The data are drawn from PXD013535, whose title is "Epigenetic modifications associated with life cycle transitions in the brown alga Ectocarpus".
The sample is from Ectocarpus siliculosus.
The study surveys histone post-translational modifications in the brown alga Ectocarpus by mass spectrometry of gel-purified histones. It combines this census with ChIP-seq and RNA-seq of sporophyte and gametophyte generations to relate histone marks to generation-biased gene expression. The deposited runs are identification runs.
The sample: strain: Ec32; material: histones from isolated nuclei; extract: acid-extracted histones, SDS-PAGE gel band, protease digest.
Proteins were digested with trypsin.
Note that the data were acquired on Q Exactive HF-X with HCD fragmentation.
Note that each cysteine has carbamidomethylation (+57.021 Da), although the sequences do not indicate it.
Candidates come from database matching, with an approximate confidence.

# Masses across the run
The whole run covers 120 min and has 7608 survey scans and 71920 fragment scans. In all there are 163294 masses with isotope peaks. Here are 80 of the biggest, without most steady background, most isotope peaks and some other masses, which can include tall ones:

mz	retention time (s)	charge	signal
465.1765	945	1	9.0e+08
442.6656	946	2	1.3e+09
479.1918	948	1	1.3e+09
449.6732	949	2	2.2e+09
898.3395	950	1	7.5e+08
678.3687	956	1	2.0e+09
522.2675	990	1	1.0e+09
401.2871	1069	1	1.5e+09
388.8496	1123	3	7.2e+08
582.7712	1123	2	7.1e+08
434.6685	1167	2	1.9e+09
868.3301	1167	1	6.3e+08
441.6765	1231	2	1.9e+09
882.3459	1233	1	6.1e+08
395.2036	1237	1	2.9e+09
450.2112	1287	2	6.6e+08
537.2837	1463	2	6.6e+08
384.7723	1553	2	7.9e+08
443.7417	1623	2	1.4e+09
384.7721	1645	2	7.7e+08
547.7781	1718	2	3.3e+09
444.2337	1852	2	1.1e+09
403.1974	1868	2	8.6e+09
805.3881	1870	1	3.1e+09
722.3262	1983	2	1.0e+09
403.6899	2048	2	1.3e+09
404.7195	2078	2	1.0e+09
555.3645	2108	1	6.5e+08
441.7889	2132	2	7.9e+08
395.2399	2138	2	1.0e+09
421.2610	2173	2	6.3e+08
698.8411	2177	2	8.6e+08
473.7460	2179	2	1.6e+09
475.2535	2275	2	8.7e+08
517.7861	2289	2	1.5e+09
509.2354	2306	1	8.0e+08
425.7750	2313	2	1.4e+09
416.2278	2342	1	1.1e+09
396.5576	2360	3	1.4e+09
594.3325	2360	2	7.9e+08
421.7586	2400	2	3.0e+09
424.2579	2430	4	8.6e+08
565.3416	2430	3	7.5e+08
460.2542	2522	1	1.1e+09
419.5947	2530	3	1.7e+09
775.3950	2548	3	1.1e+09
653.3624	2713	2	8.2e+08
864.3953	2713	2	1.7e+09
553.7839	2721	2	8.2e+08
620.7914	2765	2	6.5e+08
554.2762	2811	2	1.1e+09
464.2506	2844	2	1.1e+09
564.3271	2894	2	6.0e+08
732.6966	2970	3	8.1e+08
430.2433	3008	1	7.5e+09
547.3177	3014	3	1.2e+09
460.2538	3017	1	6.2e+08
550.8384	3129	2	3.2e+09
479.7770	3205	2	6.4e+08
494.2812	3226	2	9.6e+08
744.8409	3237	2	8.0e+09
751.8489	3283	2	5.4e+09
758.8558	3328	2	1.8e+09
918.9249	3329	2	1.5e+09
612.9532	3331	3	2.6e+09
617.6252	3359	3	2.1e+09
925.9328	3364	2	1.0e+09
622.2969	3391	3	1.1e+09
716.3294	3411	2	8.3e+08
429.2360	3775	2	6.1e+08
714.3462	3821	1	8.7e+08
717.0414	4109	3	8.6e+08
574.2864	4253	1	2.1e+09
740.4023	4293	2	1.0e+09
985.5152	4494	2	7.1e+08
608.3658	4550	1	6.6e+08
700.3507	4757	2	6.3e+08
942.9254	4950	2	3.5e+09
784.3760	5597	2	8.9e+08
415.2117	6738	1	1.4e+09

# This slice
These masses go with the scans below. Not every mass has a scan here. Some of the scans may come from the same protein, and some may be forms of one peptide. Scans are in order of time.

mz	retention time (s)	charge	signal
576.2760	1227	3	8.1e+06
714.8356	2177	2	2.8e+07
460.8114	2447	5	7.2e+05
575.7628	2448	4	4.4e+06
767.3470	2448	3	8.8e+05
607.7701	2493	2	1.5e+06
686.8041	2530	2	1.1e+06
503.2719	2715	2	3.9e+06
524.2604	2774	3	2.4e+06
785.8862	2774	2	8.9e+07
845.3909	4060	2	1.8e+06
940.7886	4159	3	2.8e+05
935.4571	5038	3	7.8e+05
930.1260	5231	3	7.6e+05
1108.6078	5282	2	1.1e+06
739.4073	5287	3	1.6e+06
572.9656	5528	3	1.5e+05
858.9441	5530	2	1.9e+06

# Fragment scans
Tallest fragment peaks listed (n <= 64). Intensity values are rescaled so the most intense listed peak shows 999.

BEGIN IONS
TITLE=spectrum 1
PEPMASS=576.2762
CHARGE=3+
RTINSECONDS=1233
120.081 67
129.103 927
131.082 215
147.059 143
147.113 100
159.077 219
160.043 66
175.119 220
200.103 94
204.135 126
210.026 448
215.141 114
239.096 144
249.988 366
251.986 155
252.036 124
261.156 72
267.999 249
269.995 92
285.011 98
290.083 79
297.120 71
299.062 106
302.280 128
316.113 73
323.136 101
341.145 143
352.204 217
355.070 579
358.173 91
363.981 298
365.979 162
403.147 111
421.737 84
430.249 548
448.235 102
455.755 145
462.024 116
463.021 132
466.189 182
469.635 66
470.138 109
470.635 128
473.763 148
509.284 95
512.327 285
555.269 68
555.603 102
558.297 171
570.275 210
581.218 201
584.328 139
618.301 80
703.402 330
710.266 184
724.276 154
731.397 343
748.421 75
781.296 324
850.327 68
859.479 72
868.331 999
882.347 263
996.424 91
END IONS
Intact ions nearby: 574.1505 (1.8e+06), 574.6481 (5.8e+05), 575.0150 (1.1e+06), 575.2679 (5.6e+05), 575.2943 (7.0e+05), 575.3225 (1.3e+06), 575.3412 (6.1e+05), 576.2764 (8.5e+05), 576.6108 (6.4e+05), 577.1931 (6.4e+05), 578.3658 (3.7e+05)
Fragment ions: none made
Candidate peptides: no reliable match

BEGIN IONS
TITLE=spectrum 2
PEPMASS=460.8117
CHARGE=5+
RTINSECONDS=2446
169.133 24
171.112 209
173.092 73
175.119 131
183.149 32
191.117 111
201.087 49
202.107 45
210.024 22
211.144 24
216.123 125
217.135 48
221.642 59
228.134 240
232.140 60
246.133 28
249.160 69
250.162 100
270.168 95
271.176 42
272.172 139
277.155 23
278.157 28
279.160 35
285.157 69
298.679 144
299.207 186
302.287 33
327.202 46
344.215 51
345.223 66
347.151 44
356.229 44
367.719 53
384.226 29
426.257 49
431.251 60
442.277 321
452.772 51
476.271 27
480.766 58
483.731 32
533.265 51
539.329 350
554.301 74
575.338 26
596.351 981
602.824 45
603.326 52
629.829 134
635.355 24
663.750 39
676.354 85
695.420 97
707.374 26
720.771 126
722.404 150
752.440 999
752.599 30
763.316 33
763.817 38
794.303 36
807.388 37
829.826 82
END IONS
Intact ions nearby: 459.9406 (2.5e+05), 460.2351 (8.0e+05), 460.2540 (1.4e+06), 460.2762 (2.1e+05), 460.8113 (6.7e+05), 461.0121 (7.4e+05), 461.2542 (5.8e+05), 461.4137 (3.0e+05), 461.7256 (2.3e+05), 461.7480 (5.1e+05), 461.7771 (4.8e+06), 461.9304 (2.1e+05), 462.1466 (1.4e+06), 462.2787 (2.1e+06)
Fragment ions: 175.119 = y1 +R; 232.140 = y2 +G; 345.223 = y3 +L; 442.277 = y4 +P; 221.642 = y4^2; 829.826 = b14^2; 191.117 = a2
Candidate peptides: {"AFGDDHDDRRDEDNLSPLGR": "fairly high"}
Protein: Malic enzyme NAD-binding domain-containing protein (Esi_0061_0053, D8LQY2)
Likely interfering peptide: AVGVGPGIPR (2+, m/z 461.78): 171.112 = b2; 228.134 = b3; 272.172 = y2; 327.202 = b4; 384.226 = b5; 539.329 = y5; 596.351 = y6; 695.420 = y7; 752.440 = y8

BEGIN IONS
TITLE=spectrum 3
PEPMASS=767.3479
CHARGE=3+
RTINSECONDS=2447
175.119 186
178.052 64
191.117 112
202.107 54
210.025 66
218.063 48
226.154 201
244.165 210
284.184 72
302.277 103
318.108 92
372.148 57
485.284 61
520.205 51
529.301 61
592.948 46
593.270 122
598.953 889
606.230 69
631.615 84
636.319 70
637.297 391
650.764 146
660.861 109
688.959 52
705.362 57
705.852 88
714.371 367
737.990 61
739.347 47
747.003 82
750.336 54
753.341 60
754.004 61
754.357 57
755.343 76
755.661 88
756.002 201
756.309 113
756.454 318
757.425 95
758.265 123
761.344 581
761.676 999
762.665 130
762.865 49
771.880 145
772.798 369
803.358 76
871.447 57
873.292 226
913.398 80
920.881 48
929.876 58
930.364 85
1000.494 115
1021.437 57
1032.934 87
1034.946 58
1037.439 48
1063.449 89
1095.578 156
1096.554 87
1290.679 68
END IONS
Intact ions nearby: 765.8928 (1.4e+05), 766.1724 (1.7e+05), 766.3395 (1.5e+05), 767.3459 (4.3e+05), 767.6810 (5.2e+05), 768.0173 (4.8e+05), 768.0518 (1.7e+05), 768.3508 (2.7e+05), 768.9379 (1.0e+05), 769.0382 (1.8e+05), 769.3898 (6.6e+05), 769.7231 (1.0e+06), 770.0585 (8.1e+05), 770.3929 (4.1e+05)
Fragment ions: 175.119 = y1 +R; 529.301 = y5; 871.447 = y8 +DNL; 1000.494 = y9 +E; 636.319 = y11^2 +RD; 714.371 = y12^2 +R; 771.880 = y13^2 +D; 758.265 = b7; 873.292 = b8 +D; 650.764 = b11^2 +RRD; 772.798 = b13^2 +ED; 929.876 = b16^2 +NLS; 1034.946 = b18^2 +PL; 1063.449 = b19^2 +G; 705.362 = y12-H2O^2; 705.852 = y12-NH3^2; 762.865 = y13-H2O^2; 1032.934 = y18-NH3^2; 920.881 = b16-H2O^2; 191.117 = a2; 761.344 = precursor-H2O^3; 761.676 = precursor-NH3^3
Candidate peptides: {"AFGDDHDDRRDEDNLSPLGR": "high"}
Protein: Malic enzyme NAD-binding domain-containing protein (Esi_0061_0053, D8LQY2)

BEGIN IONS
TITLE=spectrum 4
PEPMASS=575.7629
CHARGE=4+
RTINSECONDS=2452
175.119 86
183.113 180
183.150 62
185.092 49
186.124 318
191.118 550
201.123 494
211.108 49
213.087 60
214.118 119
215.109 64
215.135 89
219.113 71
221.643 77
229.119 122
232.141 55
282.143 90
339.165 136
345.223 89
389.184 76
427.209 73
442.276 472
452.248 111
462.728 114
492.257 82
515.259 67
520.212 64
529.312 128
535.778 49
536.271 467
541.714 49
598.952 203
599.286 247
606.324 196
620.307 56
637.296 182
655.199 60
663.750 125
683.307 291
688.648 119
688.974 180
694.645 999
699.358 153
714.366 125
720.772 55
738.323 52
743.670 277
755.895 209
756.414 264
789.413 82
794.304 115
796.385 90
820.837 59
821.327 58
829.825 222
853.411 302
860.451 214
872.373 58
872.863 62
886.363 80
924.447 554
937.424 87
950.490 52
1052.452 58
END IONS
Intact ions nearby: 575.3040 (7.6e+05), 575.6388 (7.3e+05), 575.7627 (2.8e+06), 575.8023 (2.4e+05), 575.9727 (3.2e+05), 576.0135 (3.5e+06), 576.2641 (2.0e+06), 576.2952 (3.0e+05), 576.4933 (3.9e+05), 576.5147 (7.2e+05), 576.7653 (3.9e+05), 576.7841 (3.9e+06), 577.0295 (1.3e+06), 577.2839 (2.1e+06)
Same neutral mass as scan 2, at another charge and at about the same time. The peaks in common include that scan's b14^2, y1, y2, y3, y4 and y4^2.
Fragment ions: 175.119 = y1 +R; 232.141 = y2 +G; 345.223 = y3 +L; 442.276 = y4 +P; 221.643 = y4^2; 529.312 = y5 +S; 714.366 = y12^2; 598.952 = y15^3 +HDD; 637.296 = y16^3 +D; 694.645 = y18^3 +GD; 743.670 = y19^3 +F; 219.113 = b2 +AF; 829.825 = b14^2; 886.363 = b15^2 +L; 191.118 = a2; 599.286 = y15^3 13C
Candidate peptides: {"AFGDDHDDRRDEDNLSPLGR": "high"}
Protein: Malic enzyme NAD-binding domain-containing protein (Esi_0061_0053, D8LQY2)

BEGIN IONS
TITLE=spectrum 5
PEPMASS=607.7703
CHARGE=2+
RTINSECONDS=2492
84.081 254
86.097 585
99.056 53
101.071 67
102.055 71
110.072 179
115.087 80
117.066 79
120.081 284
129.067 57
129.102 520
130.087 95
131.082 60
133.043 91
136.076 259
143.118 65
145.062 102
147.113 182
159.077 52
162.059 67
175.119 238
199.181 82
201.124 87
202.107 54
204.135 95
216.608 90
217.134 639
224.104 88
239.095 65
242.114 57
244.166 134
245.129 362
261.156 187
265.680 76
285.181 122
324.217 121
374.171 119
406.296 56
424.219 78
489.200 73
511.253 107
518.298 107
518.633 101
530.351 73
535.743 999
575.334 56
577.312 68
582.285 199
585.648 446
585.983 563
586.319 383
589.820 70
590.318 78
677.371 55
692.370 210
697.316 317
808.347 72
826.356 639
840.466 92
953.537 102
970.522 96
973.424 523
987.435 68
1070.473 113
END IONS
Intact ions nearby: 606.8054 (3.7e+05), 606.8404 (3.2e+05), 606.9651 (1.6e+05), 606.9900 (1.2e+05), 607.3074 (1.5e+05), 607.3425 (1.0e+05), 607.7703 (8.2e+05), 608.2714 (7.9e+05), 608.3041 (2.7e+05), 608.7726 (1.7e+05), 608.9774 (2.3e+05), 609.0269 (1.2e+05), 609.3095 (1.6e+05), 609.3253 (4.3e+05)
Fragment ions: 147.113 = y1 +K; 204.135 = y2 +G; 261.156 = y3 +G; 424.219 = y4 +Y; 511.253 = y5 +S; 582.285 = y6 +A; 697.316 = y7 +D; 826.356 = y8 +E; 973.424 = y9 +F; 1070.473 = y10 +P; 535.743 = y10^2; 145.062 = b2 +GS; 242.114 = b3 +P; 129.102 = y1-H2O; 130.087 = y1-NH3; 808.347 = y8-H2O; 224.104 = b3-H2O; 117.066 = a2; 374.171 = internal PFE; 489.200 = internal PFED; 84.081 = Imm-K-NH3; 102.055 = Imm-E; 120.081 = Imm-F; 136.076 = Imm-Y
Candidate peptides: {"GSPFEDASYGGK": "high"}
Protein: Malic enzyme NAD-binding domain-containing protein (Esi_0061_0053, D8LQY2)

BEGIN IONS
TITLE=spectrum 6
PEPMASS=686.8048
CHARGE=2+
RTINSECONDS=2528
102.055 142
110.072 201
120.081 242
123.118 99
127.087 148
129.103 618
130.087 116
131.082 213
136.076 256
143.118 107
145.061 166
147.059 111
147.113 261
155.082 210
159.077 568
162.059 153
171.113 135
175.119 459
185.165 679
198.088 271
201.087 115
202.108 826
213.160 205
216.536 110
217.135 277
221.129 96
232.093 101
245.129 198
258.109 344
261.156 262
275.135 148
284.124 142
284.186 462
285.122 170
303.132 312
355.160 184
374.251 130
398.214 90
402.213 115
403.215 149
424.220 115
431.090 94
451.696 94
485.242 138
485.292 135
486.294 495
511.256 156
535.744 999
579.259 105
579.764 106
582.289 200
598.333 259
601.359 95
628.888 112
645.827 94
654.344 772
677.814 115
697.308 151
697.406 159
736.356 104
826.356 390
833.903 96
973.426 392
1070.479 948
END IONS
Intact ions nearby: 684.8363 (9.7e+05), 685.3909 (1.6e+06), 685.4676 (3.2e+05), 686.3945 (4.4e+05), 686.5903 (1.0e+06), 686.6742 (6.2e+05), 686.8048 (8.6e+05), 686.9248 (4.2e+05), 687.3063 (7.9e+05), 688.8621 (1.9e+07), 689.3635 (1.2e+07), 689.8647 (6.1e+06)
Relative to scan 5, this peptide measures about 158.07 Da heavier. Shared peaks include scan 5's y3, y4, y5, y6, y8, y9, y10 and y10^2. Shifted by that mass: scan 5's b2 to 303.132 (b4 here).
Fragment ions: 147.113 = y1 +K; 261.156 = y3 +GG; 424.220 = y4 +Y; 511.256 = y5 +S; 582.289 = y6 +A; 826.356 = y8 +ED; 973.426 = y9 +F; 1070.479 = y10 +P; 535.744 = y10^2; 579.259 = y11^2 +S; 159.077 = b2 +AS; 303.132 = b4 +GS; 129.103 = y1-H2O; 130.087 = y1-NH3; 198.088 = b3-H2O; 285.122 = b4-H2O; 131.082 = a2; 275.135 = a4; 232.093 = internal SGS; 102.055 = Imm-E; 120.081 = Imm-F; 136.076 = Imm-Y; 579.764 = y11^2 13C
Candidate peptides: {"ASGSPFEDASYGGK": "high"}
Protein: Malic enzyme NAD-binding domain-containing protein (Esi_0061_0053, D8LQY2)

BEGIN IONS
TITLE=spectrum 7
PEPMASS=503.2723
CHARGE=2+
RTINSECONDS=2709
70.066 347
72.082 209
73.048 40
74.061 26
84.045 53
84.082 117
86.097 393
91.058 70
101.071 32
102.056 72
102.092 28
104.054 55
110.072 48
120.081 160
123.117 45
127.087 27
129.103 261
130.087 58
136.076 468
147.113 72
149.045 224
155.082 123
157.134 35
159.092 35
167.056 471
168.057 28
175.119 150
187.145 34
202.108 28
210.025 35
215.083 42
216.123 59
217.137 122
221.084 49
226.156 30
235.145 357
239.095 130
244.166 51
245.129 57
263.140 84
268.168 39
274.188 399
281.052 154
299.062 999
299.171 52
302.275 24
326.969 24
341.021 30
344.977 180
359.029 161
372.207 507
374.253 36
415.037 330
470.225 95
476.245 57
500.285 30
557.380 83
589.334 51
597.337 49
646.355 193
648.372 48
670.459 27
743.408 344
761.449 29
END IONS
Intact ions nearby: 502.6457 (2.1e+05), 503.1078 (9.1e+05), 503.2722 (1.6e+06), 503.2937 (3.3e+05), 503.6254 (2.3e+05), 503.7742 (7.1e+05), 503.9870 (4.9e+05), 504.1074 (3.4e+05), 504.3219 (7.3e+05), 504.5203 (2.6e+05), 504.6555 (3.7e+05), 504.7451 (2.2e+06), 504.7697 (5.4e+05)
Fragment ions: 175.119 = y1 +R; 274.188 = y2 +V; 476.245 = y4 +SD; 589.334 = y5 +L; 646.355 = y6 +G; 743.408 = y7 +P; 372.207 = y7^2; 263.140 = b2 +VY; 245.129 = b2-H2O; 235.145 = a2; 127.087 = internal PG-CO; 155.082 = internal PG; 268.168 = internal PGL; 470.225 = internal PGLSD; 70.066 = Imm-P; 72.082 = Imm-V; 86.097 = Imm-L/I; 136.076 = Imm-Y
Candidate peptides: {"VYPGLSDVR": "high"}
Protein: Malic enzyme NAD-binding domain-containing protein (Esi_0061_0053, D8LQY2)

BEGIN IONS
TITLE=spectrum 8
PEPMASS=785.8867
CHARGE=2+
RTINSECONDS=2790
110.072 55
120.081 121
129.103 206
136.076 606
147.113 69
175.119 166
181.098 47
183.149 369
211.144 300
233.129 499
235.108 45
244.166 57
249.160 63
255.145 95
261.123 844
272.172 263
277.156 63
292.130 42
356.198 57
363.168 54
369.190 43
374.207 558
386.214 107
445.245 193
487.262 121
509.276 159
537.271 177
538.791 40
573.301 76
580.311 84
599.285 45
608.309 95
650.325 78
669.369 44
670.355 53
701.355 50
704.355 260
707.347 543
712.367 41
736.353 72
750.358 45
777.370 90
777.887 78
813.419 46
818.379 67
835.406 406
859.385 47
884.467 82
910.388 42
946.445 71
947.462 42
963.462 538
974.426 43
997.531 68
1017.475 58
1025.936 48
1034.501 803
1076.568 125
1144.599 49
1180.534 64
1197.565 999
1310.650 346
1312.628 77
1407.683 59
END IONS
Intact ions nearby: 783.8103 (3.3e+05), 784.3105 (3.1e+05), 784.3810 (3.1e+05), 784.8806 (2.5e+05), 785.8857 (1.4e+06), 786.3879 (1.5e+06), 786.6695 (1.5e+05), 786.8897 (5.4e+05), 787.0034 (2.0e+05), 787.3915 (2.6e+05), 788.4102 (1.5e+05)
Fragment ions: 175.119 = y1 +R; 272.172 = y2 +P; 386.214 = y3 +N; 487.262 = y4 +T; 650.325 = y5 +Y; 707.347 = y6 +G; 835.406 = y7 +Q; 963.462 = y8 +Q; 1034.501 = y9 +A; 1197.565 = y10 +Y; 599.285 = y10^2; 1310.650 = y11 +I; 704.355 = y12^2 +P; 261.123 = b2 +YP; 374.207 = b3 +I; 537.271 = b4 +Y; 608.309 = b5 +A; 255.145 = y2-NH3; 369.190 = y3-NH3; 818.379 = y7-NH3; 946.445 = y8-NH3; 1017.475 = y9-NH3; 1180.534 = y10-NH3; 356.198 = b3-H2O; 233.129 = a2; 509.276 = a4; 580.311 = a5; 777.370 = precursor-NH3^2; 183.149 = internal PI-CO; 211.144 = internal PI; 235.108 = internal YA; 249.160 = internal IY-CO; 277.156 = internal IY; 363.168 = internal YAQ; 445.245 = internal PIYA; 573.301 = internal PIYAQ; 136.076 = Imm-Y
Candidate peptides: {"YPIYAQQGYTNPR": "high"}
Protein: Cytochrome f (petA, D1J7B1)

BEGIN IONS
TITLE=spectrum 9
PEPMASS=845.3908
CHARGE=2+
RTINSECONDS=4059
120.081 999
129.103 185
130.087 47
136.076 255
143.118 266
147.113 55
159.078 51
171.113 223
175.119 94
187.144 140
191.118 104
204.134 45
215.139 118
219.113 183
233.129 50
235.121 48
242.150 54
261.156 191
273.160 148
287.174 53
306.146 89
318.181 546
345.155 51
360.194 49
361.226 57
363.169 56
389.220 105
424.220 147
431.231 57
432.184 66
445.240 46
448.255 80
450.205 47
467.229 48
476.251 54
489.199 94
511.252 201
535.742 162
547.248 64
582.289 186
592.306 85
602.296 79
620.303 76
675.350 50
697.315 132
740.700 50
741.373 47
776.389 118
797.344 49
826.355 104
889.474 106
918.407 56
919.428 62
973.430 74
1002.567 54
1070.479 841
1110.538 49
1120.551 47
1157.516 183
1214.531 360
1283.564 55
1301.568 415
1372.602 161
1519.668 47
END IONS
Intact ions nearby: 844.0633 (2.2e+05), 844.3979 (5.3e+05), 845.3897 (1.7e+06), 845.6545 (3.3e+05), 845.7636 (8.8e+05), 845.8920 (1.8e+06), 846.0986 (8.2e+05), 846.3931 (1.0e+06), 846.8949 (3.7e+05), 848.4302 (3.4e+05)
Relative to scan 6, the neutral mass is about 317.17 Da heavier. Shared peaks include that scan's y3, y4, y5, y6, y8, y9, y10 and y10^2. Shifted by that mass: scan 6's b2 to 476.251 (b5 here), b4 to 620.303 (b7 here).
Fragment ions: 147.113 = y1 +K; 204.134 = y2 +G; 261.156 = y3 +G; 424.220 = y4 +Y; 511.252 = y5 +S; 582.289 = y6 +A; 697.315 = y7 +D; 826.355 = y8 +E; 973.430 = y9 +F; 1070.479 = y10 +P; 535.742 = y10^2; 1157.516 = y11 +S; 1214.531 = y12 +G; 1301.568 = y13 +S; 1372.602 = y14 +A; 1519.668 = y15 +F; 171.113 = b2 +GI; 318.181 = b3 +F; 389.220 = b4 +A; 476.251 = b5 +S; 620.303 = b7 +GS; 129.103 = y1-H2O; 130.087 = y1-NH3; 1283.564 = y13-H2O; 602.296 = b7-H2O; 143.118 = a2; 361.226 = a4; 448.255 = a5; 592.306 = a7; 159.078 = internal AS; 191.118 = internal FA-CO; 219.113 = internal FA; 306.146 = internal FAS; 363.169 = internal FASG; 489.199 = internal PFED; 120.081 = Imm-F; 136.076 = Imm-Y
Candidate peptides: {"GIFASGSPFEDASYGGK": "high"}
Protein: Malic enzyme NAD-binding domain-containing protein (Esi_0061_0053, D8LQY2)

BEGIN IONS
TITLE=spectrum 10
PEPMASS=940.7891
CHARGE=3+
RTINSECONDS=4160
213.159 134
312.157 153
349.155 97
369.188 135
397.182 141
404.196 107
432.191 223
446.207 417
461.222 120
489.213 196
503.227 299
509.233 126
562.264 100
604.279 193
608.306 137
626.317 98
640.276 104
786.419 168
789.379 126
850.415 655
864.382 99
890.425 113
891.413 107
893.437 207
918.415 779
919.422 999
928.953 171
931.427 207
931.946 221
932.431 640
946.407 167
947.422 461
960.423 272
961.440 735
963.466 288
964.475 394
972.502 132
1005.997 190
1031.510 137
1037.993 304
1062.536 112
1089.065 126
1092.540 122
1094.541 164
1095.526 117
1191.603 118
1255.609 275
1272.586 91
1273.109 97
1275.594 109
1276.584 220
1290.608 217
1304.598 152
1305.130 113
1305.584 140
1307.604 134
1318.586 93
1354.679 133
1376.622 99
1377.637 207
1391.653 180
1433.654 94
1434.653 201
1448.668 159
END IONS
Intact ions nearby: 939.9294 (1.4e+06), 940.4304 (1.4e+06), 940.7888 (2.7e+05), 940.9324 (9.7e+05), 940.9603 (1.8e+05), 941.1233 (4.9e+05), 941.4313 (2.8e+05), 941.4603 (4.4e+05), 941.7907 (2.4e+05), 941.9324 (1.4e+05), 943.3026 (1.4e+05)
Fragment ions: 789.379 = y7; 893.437 = y17^2; 928.953 = y18^2 +A; 964.475 = y19^2 +A; 1037.993 = y20^2 +M[+15.9949]; 1094.541 = y21^2 +I; 1304.598 = y25^2; 213.159 = b2 +LV; 1005.997 = y20-CH4SO^2; 1062.536 = y21-CH4SO^2
Candidate peptides: {"LVTDGM[+15.9949]IM[+15.9949]AASEALAASNRPEDLAEGR": "fairly high"}
Protein: Malic enzyme NAD-binding domain-containing protein (Esi_0061_0053, D8LQY2)

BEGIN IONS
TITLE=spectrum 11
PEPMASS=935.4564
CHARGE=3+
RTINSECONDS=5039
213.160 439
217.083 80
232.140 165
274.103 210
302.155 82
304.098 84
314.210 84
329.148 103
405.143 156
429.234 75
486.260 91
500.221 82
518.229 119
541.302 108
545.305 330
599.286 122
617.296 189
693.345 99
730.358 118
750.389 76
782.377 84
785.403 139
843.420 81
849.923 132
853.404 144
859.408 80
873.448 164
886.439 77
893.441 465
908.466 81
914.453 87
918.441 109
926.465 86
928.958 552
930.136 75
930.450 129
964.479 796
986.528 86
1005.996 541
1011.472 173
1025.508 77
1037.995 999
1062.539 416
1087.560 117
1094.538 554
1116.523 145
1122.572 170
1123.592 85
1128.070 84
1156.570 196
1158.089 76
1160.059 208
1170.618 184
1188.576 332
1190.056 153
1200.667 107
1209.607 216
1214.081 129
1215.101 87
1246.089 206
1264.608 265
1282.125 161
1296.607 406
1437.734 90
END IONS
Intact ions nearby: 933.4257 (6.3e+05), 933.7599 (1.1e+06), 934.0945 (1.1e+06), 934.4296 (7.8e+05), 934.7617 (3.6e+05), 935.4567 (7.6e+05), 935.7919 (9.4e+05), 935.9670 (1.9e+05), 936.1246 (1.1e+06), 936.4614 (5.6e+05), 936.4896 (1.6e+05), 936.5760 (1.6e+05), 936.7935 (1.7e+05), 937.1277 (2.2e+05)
Against scan 10, this peptide measures about 16.00 Da lighter. The peaks in common include that scan's b2, y17^2, y18^2, y19^2, y20^2 and y21^2. Moved by the same mass, divided by the ion's charge: that scan's y25^2 to 1296.607.
Fragment ions: 232.140 = y2 +GR; 545.305 = y5 +LAE; 1156.570 = y10; 693.345 = y13^2 +AAS; 785.403 = y15^2 +AL; 849.923 = y16^2 +E; 893.441 = y17^2 +S; 928.958 = y18^2 +A; 964.479 = y19^2 +A; 1037.995 = y20^2 +M[+15.9949]; 1094.538 = y21^2 +I; 1160.059 = y22^2 +M; 1188.576 = y23^2 +G; 1246.089 = y24^2 +D; 1296.607 = y25^2 +T; 213.160 = b2 +LV; 314.210 = b3 +T; 429.234 = b4 +D; 486.260 = b5 +G; 617.296 = b6 +M; 1025.508 = y9-NH3; 1005.996 = y20-CH4SO^2; 1062.539 = y21-CH4SO^2; 1264.608 = y25-CH4SO^2; 599.286 = b6-H2O; 859.408 = b8-H2O; 930.450 = b9-H2O; 1214.081 = b24-NH3^2; 217.083 = internal TD; 274.103 = internal TDG; 302.155 = internal GMI; 304.098 = internal DGM; 405.143 = internal TDGM
Candidate peptides: {"LVTDGMIM[+15.9949]AASEALAASNRPEDLAEGR": "high"}
Protein: Malic enzyme NAD-binding domain-containing protein (Esi_0061_0053, D8LQY2)

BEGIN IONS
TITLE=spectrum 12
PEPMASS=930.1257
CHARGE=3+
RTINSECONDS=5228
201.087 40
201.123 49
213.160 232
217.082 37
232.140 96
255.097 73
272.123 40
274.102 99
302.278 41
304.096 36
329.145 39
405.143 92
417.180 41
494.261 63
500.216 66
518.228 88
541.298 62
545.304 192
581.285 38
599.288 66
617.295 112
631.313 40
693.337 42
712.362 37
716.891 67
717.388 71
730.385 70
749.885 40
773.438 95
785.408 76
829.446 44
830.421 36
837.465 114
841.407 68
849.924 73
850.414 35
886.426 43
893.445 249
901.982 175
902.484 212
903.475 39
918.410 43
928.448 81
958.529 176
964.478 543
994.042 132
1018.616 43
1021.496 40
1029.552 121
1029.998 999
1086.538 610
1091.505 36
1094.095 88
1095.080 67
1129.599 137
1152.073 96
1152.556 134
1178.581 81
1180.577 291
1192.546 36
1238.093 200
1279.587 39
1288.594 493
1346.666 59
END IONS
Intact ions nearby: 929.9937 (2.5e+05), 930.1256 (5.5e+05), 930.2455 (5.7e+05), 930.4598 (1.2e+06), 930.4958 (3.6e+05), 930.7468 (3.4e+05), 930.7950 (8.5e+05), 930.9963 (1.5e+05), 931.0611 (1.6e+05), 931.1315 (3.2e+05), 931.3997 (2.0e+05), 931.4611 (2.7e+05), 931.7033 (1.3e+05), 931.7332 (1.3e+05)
Compared with scan 11, this peptide measures about 15.99 Da lighter. Shared peaks include scan 11's b6, y2, y5, y13^2, y15^2, y16^2, y17^2 and y19^2. Shifted by that mass, divided by the ion's charge: scan 11's y20^2 to 1029.998, y21^2 to 1086.538, y22^2 to 1152.073, y23^2 to 1180.577, y24^2 to 1238.093.
Fragment ions: 232.140 = y2 +GR; 545.304 = y5 +LAE; 886.426 = y8 +PED; 693.337 = y13^2; 749.885 = y14^2 +L; 785.408 = y15^2 +A; 849.924 = y16^2 +E; 893.445 = y17^2 +S; 964.478 = y19^2 +AA; 1029.998 = y20^2 +M; 1086.538 = y21^2 +I; 1152.073 = y22^2 +M; 1180.577 = y23^2 +G; 1238.093 = y24^2 +D; 1288.594 = y25^2 +T; 213.160 = b2 +LV; 617.295 = b6; 730.385 = b7 +I; 841.407 = y16-NH3^2; 1021.496 = y20-NH3^2; 599.288 = b6-H2O; 712.362 = b7-H2O; 201.087 = internal EA; 201.123 = internal VT; 217.082 = internal TD; 274.102 = internal TDG; 304.096 = internal DGM; 405.143 = internal TDGM; 417.180 = internal DGMI
Candidate peptides: {"LVTDGMIMAASEALAASNRPEDLAEGR": "high"}
Protein: Malic enzyme NAD-binding domain-containing protein (Esi_0061_0053, D8LQY2)

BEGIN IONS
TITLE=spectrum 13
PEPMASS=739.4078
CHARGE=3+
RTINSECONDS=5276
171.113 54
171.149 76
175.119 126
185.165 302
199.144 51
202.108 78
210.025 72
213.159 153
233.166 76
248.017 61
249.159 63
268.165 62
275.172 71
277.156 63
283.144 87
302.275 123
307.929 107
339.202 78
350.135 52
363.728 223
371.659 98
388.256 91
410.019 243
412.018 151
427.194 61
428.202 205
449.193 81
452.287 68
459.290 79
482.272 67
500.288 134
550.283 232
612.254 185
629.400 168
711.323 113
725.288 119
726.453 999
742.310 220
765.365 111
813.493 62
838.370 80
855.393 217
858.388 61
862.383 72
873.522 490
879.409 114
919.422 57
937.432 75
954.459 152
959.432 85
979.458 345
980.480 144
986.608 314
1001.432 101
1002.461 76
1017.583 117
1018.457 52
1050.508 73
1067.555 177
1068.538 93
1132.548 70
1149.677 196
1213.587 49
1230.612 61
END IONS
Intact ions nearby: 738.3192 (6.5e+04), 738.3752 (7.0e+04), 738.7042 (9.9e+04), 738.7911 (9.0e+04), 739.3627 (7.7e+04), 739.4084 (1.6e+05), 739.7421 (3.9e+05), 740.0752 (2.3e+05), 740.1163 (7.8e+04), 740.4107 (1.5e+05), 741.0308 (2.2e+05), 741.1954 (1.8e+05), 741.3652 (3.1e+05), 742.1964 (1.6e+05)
Fragment ions: 275.172 = y3 +GAK; 388.256 = y4 +L; 459.290 = y5 +A; 629.400 = y7 +GL; 726.453 = y8 +P; 363.728 = y8^2; 873.522 = y9 +F; 986.608 = y10 +I; 1149.677 = y11 +Y; 213.159 = b2 +VL; 954.459 = b9; 1067.555 = b10 +L; 1230.612 = b11 +Y; 937.432 = b9-NH3; 1050.508 = b10-NH3; 1213.587 = b11-NH3; 185.165 = a2; 171.113 = internal GL; 249.159 = internal LY-CO; 268.165 = internal PGL; 277.156 = internal LY; 339.202 = internal PGLA; 427.194 = internal PSNQ; 452.287 = internal PGLAL
Candidate peptides: {"VLPSNQSNNLYIFPGLALGAK": "high"}
Protein: Malic enzyme NAD-binding domain-containing protein (Esi_0061_0053, D8LQY2)

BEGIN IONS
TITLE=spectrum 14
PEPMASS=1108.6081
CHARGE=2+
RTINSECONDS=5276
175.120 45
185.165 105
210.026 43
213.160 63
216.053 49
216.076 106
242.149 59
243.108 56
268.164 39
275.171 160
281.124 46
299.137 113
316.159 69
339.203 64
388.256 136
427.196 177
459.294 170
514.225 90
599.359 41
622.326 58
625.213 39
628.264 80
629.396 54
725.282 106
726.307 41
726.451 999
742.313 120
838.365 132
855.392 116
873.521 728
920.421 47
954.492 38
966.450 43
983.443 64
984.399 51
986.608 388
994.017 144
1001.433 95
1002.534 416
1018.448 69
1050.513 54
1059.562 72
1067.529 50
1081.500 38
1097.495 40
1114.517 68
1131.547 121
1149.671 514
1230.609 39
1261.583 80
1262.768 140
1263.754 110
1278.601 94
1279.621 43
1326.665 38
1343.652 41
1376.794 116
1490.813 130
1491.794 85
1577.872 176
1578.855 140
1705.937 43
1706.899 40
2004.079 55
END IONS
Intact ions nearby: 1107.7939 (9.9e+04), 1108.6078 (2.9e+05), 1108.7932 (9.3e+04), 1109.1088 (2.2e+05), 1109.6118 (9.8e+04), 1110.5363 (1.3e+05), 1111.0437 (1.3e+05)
Same neutral mass as scan 13, at another charge and at about the same time. Shared peaks include that scan's y3, y4, y5, y7, y8, y9, y10 and y11.
Fragment ions: 275.171 = y3 +GAK; 388.256 = y4 +L; 459.294 = y5 +A; 629.396 = y7 +GL; 726.451 = y8 +P; 873.521 = y9 +F; 986.608 = y10 +I; 1149.671 = y11 +Y; 1262.768 = y12 +L; 1376.794 = y13 +N; 1577.872 = y15 +SN; 1705.937 = y16 +Q; 2004.079 = y19 +PSN; 1002.534 = y19^2; 213.160 = b2 +VL; 1230.609 = b11; 994.017 = y19-NH3^2; 622.326 = b6-NH3; 1050.513 = b10-NH3; 1326.665 = b12-NH3; 185.165 = a2; 242.149 = internal GLA; 243.108 = internal NQ; 268.164 = internal PGL; 281.124 = internal PSN-H2O; 299.137 = internal PSN; 339.203 = internal PGLA; 427.196 = internal PSNQ; 514.225 = internal PSNQS
Candidate peptides: {"VLPSNQSNNLYIFPGLALGAK": "high"}
Protein: Malic enzyme NAD-binding domain-containing protein (Esi_0061_0053, D8LQY2)

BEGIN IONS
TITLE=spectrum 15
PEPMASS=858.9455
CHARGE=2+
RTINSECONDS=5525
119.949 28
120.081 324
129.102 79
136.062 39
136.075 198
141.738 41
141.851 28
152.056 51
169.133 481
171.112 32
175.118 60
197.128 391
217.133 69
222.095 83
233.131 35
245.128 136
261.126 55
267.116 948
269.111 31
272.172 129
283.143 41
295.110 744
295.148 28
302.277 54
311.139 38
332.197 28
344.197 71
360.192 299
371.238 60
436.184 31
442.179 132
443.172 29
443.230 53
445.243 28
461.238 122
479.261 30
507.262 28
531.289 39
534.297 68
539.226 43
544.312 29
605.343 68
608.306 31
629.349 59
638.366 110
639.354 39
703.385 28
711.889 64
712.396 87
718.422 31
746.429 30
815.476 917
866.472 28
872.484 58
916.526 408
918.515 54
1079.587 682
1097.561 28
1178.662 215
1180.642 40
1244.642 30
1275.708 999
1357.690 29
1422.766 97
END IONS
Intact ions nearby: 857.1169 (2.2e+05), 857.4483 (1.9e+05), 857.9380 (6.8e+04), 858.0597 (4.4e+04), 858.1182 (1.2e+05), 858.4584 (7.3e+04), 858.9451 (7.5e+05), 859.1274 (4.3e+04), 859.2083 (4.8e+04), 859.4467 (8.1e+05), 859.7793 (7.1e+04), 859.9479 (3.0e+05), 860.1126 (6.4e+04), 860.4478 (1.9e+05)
Fragment ions: 175.118 = y1 +R; 272.172 = y2 +P; 371.238 = y3 +V; 534.297 = y4 +Y; 605.343 = y5 +A; 718.422 = y6 +L; 815.476 = y7 +P; 916.526 = y8 +T; 1079.587 = y9 +Y; 1178.662 = y10 +V; 1275.708 = y11 +P; 638.366 = y11^2; 1422.766 = y12 +F; 711.889 = y12^2; 295.110 = b2 +MY; 442.179 = b3 +F; 539.226 = b4 +P; 531.289 = y9-H2O^2; 629.349 = y11-H2O^2; 703.385 = y12-NH3^2; 267.116 = a2; 169.133 = internal PV-CO; 197.128 = internal PV; 217.133 = internal FP-CO; 245.128 = internal FP; 283.143 = internal YF-CO; 311.139 = internal YF; 344.197 = internal FPV; 360.192 = internal PVY; 445.243 = internal PLAY; 461.238 = internal PVYT; 507.262 = internal YFPV; 544.312 = internal PLAYV; 120.081 = Imm-F; 136.075 = Imm-Y; 712.396 = y12^2 13C
Candidate peptides: {"MYFPVYTPLAYVPR": "high"}
Protein: Malic enzyme NAD-binding domain-containing protein (Esi_0061_0053, D8LQY2)

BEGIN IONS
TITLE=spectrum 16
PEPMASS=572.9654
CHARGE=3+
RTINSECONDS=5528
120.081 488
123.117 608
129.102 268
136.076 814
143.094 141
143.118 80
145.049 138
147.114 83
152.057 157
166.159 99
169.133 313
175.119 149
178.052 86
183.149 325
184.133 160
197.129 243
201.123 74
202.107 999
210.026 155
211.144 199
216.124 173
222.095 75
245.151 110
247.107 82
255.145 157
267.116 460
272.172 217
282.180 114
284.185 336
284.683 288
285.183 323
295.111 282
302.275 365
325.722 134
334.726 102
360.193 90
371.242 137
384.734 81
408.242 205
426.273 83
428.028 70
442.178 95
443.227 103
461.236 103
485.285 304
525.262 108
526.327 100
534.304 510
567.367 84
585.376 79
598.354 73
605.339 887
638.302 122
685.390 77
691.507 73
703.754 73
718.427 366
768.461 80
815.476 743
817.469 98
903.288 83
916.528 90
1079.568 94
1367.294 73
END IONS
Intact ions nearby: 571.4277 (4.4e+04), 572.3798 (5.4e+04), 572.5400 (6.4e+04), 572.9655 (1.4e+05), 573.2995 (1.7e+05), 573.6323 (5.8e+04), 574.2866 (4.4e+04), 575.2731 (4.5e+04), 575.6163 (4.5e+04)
Same neutral mass as scan 15, in a different charge state and at about the same time. The peaks in common include that scan's y1, y2, y3, y4, y5, y6, y7 and y8.
Fragment ions: 175.119 = y1 +R; 272.172 = y2 +P; 371.242 = y3 +V; 534.304 = y4 +Y; 605.339 = y5 +A; 718.427 = y6 +L; 815.476 = y7 +P; 408.242 = y7^2; 916.528 = y8 +T; 295.111 = b2 +MY; 442.178 = b3 +F; 638.302 = b5 +PV; 255.145 = y2-NH3; 267.116 = a2; 169.133 = internal PV-CO; 183.149 = internal PL-CO; 197.129 = internal PV; 211.144 = internal PL; 282.180 = internal PLA; 360.193 = internal PVY; 461.236 = internal PVYT; 120.081 = Imm-F; 136.076 = Imm-Y
Candidate peptides: {"MYFPVYTPLAYVPR": "high"}
Protein: Malic enzyme NAD-binding domain-containing protein (Esi_0061_0053, D8LQY2)

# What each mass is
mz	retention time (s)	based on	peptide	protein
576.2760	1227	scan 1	unknown	-
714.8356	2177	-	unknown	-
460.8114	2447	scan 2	AFGDDHDDRRDEDNLSPLGR	Malic enzyme NAD-binding domain-containing protein (D8LQY2)
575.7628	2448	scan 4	AFGDDHDDRRDEDNLSPLGR	Malic enzyme NAD-binding domain-containing protein (D8LQY2)
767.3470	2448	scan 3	AFGDDHDDRRDEDNLSPLGR	Malic enzyme NAD-binding domain-containing protein (D8LQY2)
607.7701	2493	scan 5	GSPFEDASYGGK	Malic enzyme NAD-binding domain-containing protein (D8LQY2)
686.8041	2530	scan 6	ASGSPFEDASYGGK	Malic enzyme NAD-binding domain-containing protein (D8LQY2)
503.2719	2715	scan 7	VYPGLSDVR	Malic enzyme NAD-binding domain-containing protein (D8LQY2)
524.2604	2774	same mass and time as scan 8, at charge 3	YPIYAQQGYTNPR	petA
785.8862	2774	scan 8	YPIYAQQGYTNPR	petA
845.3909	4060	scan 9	GIFASGSPFEDASYGGK	Malic enzyme NAD-binding domain-containing protein (D8LQY2)
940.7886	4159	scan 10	LVTDGM[+15.9949]IM[+15.9949]AASEALAASNRPEDLAEGR	Malic enzyme NAD-binding domain-containing protein (D8LQY2)
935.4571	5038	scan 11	LVTDGMIM[+15.9949]AASEALAASNRPEDLAEGR	Malic enzyme NAD-binding domain-containing protein (D8LQY2)
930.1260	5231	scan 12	LVTDGMIMAASEALAASNRPEDLAEGR	Malic enzyme NAD-binding domain-containing protein (D8LQY2)
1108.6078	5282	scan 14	VLPSNQSNNLYIFPGLALGAK	Malic enzyme NAD-binding domain-containing protein (D8LQY2)
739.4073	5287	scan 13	VLPSNQSNNLYIFPGLALGAK	Malic enzyme NAD-binding domain-containing protein (D8LQY2)
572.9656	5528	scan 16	MYFPVYTPLAYVPR	Malic enzyme NAD-binding domain-containing protein (D8LQY2)
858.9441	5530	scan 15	MYFPVYTPLAYVPR	Malic enzyme NAD-binding domain-containing protein (D8LQY2)

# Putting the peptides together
- Scans 2, 3, 4, 5, 6, 7, 9, 10, 11, 12, 13, 14, 15 and 16: 8 peptides of Malic enzyme NAD-binding domain-containing protein (Esi_0061_0053, D8LQY2). These scans cover residues 63-100, 106-141, 176-195 and 201-214 of its 218 residues.